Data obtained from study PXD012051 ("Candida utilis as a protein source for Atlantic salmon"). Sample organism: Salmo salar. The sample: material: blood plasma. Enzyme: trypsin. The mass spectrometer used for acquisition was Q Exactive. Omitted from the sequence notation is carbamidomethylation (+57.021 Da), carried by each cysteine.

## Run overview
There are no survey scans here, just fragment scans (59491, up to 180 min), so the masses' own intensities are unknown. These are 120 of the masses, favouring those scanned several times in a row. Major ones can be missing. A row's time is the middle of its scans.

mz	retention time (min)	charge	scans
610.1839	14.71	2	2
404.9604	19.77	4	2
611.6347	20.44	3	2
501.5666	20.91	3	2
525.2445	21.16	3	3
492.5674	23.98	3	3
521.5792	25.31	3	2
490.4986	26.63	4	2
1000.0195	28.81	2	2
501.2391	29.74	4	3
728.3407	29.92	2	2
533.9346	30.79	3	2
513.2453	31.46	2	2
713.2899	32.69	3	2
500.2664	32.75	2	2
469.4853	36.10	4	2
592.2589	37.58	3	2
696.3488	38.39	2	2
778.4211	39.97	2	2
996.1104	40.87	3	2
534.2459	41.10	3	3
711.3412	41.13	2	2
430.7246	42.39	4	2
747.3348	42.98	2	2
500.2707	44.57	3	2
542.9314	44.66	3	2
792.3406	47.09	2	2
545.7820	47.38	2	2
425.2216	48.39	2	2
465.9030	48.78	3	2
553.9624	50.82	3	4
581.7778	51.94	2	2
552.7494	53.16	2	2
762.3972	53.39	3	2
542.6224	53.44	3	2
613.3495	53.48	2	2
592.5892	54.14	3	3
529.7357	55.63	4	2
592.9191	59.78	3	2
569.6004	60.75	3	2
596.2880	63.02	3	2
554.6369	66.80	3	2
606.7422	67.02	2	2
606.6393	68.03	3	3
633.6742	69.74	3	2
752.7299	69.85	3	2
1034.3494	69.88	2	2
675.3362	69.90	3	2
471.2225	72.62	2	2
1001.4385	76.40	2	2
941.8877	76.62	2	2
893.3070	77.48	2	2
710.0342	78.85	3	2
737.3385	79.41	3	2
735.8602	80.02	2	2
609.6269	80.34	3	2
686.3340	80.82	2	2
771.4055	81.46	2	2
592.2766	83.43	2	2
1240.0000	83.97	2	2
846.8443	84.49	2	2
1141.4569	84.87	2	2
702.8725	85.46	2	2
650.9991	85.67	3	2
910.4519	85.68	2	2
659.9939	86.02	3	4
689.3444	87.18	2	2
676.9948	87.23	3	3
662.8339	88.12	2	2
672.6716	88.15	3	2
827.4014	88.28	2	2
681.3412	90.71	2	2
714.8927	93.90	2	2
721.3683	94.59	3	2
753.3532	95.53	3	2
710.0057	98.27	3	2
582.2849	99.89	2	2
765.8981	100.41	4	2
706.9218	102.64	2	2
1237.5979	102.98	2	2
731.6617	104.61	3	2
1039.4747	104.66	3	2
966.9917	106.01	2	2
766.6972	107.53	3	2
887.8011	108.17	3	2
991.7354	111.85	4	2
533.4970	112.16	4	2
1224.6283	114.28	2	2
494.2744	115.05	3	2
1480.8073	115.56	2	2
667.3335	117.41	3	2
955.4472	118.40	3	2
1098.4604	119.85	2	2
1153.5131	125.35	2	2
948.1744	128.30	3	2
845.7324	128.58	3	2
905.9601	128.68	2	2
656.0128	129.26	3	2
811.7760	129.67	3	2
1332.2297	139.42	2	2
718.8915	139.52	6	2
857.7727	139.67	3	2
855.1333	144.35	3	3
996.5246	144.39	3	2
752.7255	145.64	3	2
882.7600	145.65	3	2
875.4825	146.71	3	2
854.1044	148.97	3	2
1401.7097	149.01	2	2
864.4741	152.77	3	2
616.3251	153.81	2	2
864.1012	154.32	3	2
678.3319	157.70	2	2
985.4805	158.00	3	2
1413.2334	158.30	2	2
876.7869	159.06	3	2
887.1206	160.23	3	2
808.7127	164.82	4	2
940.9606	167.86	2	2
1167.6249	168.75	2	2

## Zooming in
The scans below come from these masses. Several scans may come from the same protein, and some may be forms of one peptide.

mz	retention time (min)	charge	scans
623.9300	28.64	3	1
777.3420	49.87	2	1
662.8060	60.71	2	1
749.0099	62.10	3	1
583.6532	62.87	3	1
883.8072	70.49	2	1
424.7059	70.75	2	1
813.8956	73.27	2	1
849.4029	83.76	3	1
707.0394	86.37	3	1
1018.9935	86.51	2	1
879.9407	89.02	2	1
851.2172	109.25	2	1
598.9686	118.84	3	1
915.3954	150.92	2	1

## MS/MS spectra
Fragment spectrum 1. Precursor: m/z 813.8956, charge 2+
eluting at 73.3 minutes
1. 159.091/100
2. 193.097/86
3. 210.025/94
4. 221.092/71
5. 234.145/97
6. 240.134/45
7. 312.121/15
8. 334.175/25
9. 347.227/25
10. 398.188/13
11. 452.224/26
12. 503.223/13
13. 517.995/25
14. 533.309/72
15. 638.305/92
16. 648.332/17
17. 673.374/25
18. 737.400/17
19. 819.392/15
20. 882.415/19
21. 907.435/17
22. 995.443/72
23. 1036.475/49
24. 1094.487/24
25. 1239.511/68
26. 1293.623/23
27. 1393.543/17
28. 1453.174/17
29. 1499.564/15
Top hit: GYLEKECVDWLSK
Certainty: 0.99
Source protein: MHC class I antigen (Sasa-ZBA, D0UGE1)
Peaks accounted for: imm. W (159.091), y2 (234.145), y10-H2O++ (638.305), a2 (193.097), y4 (533.309), b2 (221.092), y8 (1036.475), b3 (334.175), y3 (347.227), b9 (1094.487), y10 (1293.623), y7 (907.435), y5 (648.332)

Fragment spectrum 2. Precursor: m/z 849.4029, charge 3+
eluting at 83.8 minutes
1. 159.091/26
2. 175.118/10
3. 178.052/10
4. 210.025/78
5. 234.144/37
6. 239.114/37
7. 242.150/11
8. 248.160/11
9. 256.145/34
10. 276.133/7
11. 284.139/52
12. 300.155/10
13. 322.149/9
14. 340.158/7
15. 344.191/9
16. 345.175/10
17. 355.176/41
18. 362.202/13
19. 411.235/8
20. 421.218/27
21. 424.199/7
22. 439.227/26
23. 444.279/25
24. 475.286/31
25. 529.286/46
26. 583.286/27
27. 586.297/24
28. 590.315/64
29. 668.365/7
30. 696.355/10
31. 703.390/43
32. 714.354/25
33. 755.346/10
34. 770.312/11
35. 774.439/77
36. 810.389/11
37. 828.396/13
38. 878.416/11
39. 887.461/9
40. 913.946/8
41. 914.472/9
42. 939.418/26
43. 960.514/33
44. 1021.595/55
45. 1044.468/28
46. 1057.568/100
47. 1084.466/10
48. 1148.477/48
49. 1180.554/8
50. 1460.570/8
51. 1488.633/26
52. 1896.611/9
Top hit: HTTVFQNTDGNSGEPWAIDLQSK as its M+1 isotope
Certainty: 0.98
Source protein: Serotransferrin (meltf, A0A1S3KL73)
Peaks accounted for: y9 (1057.568), y7 (774.439), y5 (590.315), int PW (284.139), y9++ (529.286), y6 (703.390), int PWA (355.176), y2 (234.144), b2 (239.114), int PW-CO (256.145), y8 (960.514), y4 (475.286), b9 (1044.468), b4-H2O (421.218), int PWAID (583.286), imm. W (159.091), b4 (439.227), b14 (1488.633), b6 (714.354), b5 (586.297), b7 (828.396), y3 (362.202), b7-H2O (810.389), int LQ (242.150), y3-NH3 (345.175), b10-NH3 (1084.466), int AID (300.155), y3-H2O (344.191), b3-H2O (322.149), a4 (411.235), int FQ (276.133), b3 (340.158)

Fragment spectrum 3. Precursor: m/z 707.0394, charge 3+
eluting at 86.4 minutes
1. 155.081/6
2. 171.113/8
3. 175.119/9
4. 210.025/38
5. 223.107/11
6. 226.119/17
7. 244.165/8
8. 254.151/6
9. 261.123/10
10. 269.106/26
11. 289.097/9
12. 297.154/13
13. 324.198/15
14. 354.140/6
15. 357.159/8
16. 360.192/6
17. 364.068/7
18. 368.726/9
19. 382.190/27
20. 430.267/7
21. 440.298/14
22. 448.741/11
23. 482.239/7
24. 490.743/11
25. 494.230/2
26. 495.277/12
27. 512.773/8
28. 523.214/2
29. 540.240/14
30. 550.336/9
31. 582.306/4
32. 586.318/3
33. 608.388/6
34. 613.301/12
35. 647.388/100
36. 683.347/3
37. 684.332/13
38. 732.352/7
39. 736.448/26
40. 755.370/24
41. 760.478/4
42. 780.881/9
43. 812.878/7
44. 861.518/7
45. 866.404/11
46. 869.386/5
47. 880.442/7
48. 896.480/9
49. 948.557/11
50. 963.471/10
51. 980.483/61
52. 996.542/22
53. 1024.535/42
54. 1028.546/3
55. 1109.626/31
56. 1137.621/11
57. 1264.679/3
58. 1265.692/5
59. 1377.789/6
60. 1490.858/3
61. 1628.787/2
Top hit: GLIRPAQCQIPQAAGDFFK as its M+2 isotope
Certainty: 0.99
Source protein: Serotransferrin (meltf, A0A1S3KL73)
Peaks accounted for: y9 (980.483), b9 (1024.535), a10 (1109.626), b7 (736.448), y7 (755.370), a9 (996.542), int PQAAGD (540.240), b4 (440.298), int PAQ (297.154), y6 (684.332), y5 (613.301), y9++ (490.743), y8-NH3 (866.404), b10 (1137.621), b8++ (448.741), b8 (896.480), b7++ (368.726), b2 (171.113), b9++ (512.773), y9-NH3++ (482.239), b6 (608.388)

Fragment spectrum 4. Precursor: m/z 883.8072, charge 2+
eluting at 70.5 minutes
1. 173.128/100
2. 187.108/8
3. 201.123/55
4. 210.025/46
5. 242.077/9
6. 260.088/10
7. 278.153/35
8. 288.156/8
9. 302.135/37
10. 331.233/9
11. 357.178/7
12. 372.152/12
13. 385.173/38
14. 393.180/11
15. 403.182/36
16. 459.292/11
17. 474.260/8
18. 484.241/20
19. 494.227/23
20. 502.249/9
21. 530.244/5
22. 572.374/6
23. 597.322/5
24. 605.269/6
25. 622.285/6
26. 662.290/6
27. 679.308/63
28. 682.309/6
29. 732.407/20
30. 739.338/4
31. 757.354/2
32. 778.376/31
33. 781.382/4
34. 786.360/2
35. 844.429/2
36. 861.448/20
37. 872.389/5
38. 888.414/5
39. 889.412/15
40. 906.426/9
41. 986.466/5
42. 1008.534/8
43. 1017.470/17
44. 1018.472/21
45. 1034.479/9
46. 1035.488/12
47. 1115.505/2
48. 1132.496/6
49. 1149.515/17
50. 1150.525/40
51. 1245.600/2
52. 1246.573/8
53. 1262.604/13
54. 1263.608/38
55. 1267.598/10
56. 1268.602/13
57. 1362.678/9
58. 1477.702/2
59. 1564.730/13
Top hit: no peptide assigned
A peptide near this m/z would explain some peaks: TVSDVLDQQVGQTDMK (2+, m/z 882.43): b2 (201.123), y2 (278.153), b3 (288.156), y3 (393.180), b4 (403.182), y4 (494.227), b5 (502.249), y5 (622.285), y6 (679.308), y7 (778.376), y10 (1149.515), y11 (1262.604)

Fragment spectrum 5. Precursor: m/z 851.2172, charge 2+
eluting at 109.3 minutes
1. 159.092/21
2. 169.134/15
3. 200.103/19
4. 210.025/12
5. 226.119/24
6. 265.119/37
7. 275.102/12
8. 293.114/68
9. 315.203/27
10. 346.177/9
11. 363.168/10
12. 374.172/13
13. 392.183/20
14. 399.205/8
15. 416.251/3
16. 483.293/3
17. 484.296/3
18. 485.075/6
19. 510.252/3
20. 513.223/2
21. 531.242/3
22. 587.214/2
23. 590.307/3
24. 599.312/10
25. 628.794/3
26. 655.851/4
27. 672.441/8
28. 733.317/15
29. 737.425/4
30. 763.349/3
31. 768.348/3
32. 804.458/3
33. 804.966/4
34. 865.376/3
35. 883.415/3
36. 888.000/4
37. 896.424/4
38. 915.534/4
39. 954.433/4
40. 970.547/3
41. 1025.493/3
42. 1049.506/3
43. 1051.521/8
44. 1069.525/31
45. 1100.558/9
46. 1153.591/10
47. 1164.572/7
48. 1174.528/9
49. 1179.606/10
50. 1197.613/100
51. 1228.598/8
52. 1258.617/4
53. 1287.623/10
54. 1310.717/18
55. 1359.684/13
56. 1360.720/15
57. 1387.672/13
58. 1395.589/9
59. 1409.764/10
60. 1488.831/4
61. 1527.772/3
Top hit: none found

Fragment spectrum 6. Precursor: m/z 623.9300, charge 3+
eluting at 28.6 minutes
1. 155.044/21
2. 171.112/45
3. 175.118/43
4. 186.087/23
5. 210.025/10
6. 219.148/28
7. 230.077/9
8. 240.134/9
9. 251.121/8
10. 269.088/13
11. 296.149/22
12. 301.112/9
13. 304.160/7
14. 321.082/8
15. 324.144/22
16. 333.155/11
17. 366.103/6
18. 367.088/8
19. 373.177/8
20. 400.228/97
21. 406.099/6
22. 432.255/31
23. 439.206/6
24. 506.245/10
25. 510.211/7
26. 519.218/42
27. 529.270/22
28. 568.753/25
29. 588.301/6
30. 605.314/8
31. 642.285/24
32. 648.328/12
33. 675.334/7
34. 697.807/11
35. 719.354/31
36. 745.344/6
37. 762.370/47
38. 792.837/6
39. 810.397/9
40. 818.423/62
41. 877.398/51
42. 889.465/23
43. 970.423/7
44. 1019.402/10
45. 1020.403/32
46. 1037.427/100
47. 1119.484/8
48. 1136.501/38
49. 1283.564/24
Top hit: GNNDGQFVCDNTDKER as its M+1 isotope
Certainty: 0.60
Competing matches: GNNDGQ(deam)FVCDNTDKER [0.20]; GNN(deam)DGQFVCDNTDKER [0.15]
A deamidated peptide is hard to tell from a heavier isotope of the unmodified one.
Source protein: Serotransferrin (meltf, A0A1S3KL73)
Fragments explained for the leading candidate: y8 (1037.427), y7 (877.398), y6 (762.370), y1 (175.118), y8++ (519.218), y9 (1136.501), y8-NH3 (1020.403), y3 (432.255), y9++ (568.753), y10++ (642.285), y10 (1283.564), int GQ (186.087), y4-H2O (529.270), b2-NH3 (155.044), b3-NH3 (269.088), y5 (648.328), int GQF (333.155), y11-NH3++ (697.807), int ND (230.077), int DGQ (301.112), y6-NH3++ (373.177), y2 (304.160), y8-H2O++ (510.211), y6-NH3 (745.344), y7++ (439.206)

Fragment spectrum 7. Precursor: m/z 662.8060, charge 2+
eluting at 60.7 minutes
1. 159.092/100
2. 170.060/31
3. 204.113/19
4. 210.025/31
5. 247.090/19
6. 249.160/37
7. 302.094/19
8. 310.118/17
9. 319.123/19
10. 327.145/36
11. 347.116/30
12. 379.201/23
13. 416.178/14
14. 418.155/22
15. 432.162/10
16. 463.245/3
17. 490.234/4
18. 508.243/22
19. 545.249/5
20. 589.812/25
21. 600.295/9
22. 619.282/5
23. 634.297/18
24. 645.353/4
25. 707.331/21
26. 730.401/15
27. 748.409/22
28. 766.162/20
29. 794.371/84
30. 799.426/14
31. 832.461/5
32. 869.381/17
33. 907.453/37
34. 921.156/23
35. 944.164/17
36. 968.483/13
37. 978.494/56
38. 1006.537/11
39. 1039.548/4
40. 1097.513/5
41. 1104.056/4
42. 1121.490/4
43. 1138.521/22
Top hit: WCAISAQEMTK
Certainty: 0.99
Source protein: Serotransferrin (meltf, A0A1S3KL73)
Peaks accounted for: imm. W (159.092), y7 (794.371), y9 (978.494), y8 (907.453), b2 (347.116), y3 (379.201), b3 (418.155), y10 (1138.521), y4 (508.243), y6 (707.331), a2 (319.123), int SAQE (416.178), y4-H2O (490.234), y10-NH3 (1121.490)

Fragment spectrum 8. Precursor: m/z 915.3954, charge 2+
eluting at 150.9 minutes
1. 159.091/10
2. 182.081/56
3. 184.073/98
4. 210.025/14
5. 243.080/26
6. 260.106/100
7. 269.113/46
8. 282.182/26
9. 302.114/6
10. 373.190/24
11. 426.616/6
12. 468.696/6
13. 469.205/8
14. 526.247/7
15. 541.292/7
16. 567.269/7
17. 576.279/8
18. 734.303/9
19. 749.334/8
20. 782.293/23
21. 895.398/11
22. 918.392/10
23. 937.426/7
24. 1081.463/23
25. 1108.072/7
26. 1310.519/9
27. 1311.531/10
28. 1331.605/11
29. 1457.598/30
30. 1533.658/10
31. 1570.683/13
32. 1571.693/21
Top hit: no reliable match

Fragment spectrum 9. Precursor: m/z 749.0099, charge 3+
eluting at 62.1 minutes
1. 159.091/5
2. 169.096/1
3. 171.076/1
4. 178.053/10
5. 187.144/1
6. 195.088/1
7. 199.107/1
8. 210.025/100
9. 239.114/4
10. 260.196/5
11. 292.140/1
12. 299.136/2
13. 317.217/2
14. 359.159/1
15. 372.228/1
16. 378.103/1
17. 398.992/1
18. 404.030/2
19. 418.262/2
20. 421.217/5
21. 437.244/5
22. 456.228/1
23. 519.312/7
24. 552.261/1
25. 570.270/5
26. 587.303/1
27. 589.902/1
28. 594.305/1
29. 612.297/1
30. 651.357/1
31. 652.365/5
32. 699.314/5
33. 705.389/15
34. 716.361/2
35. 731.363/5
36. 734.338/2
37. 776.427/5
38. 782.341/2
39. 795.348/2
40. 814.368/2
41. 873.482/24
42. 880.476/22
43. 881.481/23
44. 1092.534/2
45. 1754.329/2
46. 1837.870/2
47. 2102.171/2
Top hit: HTTVMENTDGNGDPAWTTGLK
Certainty: 0.99
Source protein: Serotransferrin (meltf, A0A1S3KL73)
Peaks accounted for: y8 (873.482), y6 (705.389), y5 (519.312), b4-H2O (421.217), y2 (260.196), y8++ (437.244), b6 (699.314), b5 (570.270), imm. W (159.091), y7 (776.427), b2 (239.114), y4 (418.262), y3 (317.217), b7-H2O (795.348), b5-H2O (552.261)

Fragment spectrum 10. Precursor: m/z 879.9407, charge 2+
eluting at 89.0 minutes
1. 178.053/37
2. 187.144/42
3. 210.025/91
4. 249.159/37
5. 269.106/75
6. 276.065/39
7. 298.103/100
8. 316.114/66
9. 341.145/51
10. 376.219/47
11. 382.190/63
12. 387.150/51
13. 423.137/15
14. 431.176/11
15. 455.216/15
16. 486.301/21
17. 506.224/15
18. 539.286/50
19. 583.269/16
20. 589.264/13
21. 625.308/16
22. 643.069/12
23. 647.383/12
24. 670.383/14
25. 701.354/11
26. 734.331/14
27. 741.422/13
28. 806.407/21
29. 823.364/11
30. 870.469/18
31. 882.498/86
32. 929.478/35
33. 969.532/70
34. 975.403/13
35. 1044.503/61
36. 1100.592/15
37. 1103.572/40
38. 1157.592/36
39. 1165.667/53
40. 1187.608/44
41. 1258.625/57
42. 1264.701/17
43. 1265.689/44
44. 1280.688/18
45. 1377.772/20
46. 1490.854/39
Top hit: EADAITLDGGYIYTAGK as its M+1 isotope
Certainty: 0.90
Source protein: Serotransferrin (meltf, A0A1S3KL73)
Peaks accounted for: b3-H2O (298.103), b3 (316.114), y10 (1044.503), y12 (1258.625), b4 (387.150), y5 (539.286), y4 (376.219), y11 (1157.592), y9 (929.478), y16-NH3++ (806.407), b6-H2O (583.269)

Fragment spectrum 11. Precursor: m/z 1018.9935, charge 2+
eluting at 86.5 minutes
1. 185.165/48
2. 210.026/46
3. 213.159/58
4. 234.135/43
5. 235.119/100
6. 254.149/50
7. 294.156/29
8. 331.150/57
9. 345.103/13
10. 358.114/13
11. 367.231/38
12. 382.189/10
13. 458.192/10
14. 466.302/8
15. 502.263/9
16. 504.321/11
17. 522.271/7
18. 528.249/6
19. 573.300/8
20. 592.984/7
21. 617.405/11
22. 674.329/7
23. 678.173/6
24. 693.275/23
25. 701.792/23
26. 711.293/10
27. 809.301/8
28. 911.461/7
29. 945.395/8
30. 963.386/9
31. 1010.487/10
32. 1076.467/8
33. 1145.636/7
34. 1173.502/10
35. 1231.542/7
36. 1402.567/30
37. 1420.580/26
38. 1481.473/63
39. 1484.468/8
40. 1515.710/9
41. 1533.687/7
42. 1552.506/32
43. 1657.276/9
Top hit: HPNYSSYNIDNDIMLIK
Certainty: 0.90
Source protein: Trypsin-2 (P35032)
Peaks accounted for: b2 (235.119), b3-H2O (331.150), b12-H2O (1402.567), b12 (1420.580), b12-H2O++ (701.792), int DND (345.103), y5 (617.405), y4 (504.321), p-NH3++ (1010.487), b10-H2O (1173.502), b8 (963.386), b9 (1076.467), b8-H2O (945.395), b13 (1533.687)

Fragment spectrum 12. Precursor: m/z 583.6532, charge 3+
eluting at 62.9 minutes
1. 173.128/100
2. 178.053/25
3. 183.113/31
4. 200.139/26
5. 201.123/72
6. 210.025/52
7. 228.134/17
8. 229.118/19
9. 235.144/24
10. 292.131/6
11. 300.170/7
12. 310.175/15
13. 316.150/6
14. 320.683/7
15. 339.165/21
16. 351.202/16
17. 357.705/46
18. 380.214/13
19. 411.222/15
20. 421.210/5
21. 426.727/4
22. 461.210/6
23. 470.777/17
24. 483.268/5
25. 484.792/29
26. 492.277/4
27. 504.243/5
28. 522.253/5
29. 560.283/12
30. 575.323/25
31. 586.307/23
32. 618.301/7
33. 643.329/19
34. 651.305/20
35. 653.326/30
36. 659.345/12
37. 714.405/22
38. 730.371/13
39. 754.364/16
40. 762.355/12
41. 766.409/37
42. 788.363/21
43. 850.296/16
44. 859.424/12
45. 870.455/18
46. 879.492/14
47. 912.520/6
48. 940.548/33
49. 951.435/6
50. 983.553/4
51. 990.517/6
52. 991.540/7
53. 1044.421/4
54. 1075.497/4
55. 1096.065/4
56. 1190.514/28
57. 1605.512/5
Top hit: RKWDGVQILNQYTK
Certainty: 0.90
Source protein: MHC class I antigen (Sasa-ZBA, D0UGE1)
Peaks accounted for: y6 (766.409), y5 (653.326), b4 (586.307), b5 (643.329), b7 (870.455), y3 (411.222), y7 (879.492), y8-NH3 (990.517), y4-NH3 (522.253), b8-H2O++ (483.268), b8 (983.553), b8++ (492.277), b7-H2O++ (426.727)

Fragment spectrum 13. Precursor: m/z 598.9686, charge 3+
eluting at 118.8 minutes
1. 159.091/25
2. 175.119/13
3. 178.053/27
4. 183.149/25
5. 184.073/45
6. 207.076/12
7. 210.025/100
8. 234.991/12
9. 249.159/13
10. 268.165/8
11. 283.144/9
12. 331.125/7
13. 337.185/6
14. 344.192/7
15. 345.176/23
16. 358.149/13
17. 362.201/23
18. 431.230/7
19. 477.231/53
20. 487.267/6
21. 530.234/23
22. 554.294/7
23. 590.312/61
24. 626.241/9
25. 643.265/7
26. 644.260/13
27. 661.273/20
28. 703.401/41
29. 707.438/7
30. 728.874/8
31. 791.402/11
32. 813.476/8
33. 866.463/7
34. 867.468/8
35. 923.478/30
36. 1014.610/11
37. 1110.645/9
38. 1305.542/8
Top hit: TAGWNMPLGYLIDQSK as its M+1 isotope
Certainty: 0.99
Source protein: Serotransferrin (meltf, A0A1S3KL73)
Peaks accounted for: y5 (590.312), y4 (477.231), y6 (703.401), y8 (923.478), imm. W (159.091), b5 (530.234), y3-NH3 (345.176), y3 (362.201), b6 (661.273), int GWN (358.149), int PLG (268.165), y7 isotope (867.468), y7 (866.463), int DQS (331.125), int PLGY (431.230), b6-H2O (643.265), y3-H2O (344.192)

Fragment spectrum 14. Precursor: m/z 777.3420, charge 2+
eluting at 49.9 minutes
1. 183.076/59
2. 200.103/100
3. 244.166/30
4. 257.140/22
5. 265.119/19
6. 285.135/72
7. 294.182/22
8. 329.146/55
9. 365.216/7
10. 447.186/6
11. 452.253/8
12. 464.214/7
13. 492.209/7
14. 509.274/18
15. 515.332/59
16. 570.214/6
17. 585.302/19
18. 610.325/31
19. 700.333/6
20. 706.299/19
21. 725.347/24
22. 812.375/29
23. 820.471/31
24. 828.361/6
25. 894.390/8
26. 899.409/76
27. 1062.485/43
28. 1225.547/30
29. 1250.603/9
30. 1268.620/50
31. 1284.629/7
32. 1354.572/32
Top hit: AQEYYSSDTGSAFK
Certainty: 0.99
Source protein: Serotransferrin (meltf, A0A1S3KL73)
Peaks accounted for: b2 (200.103), y9 (899.409), b2-NH3 (183.076), b3 (329.146), y10 (1062.485), y12 (1354.572), y6 (610.325), y11 (1225.547), y8 (812.375), y7 (725.347), y2 (294.182), y5 (509.274), y4 (452.253), y3 (365.216), a4 (464.214), b4 (492.209)

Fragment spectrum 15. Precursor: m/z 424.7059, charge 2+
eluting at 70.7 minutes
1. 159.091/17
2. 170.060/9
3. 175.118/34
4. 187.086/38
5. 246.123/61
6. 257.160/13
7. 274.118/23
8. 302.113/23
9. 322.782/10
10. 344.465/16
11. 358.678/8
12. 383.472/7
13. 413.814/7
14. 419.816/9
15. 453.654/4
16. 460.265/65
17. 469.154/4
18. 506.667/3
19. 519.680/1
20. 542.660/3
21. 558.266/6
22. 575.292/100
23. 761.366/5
Top hit: none found

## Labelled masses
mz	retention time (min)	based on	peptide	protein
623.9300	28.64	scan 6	GNNDGQFVCDNTDKER as its M+1 isotope (uncertain)	meltf
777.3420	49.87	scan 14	AQEYYSSDTGSAFK	meltf
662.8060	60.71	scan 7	WCAISAQEMTK	meltf
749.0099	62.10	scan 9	HTTVMENTDGNGDPAWTTGLK	meltf
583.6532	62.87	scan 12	RKWDGVQILNQYTK	Sasa-ZBA
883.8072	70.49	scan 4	no label	-
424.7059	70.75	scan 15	no label	-
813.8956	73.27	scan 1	GYLEKECVDWLSK	Sasa-ZBA
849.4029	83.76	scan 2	HTTVFQNTDGNSGEPWAIDLQSK as its M+1 isotope	meltf
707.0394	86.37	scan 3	GLIRPAQCQIPQAAGDFFK as its M+2 isotope	meltf
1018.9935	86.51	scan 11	HPNYSSYNIDNDIMLIK	Trypsin-2 (P35032)
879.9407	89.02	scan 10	EADAITLDGGYIYTAGK as its M+1 isotope	meltf
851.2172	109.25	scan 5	no label	-
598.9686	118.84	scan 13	TAGWNMPLGYLIDQSK as its M+1 isotope	meltf
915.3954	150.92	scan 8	no label	-

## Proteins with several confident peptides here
- Scans 1 and 12: 2 peptides of MHC class I antigen (Sasa-ZBA, D0UGE1). These scans cover residues 171-197 of its 346 residues.
- Scans 2, 3, 6, 7, 9, 10, 13 and 14: 8 peptides of Serotransferrin (meltf, A0A1S3KL73). These scans cover residues 23-33, 136-151, 188-203, 226-246, 405-421, 488-506, 565-587 and 635-648 of its 718 residues.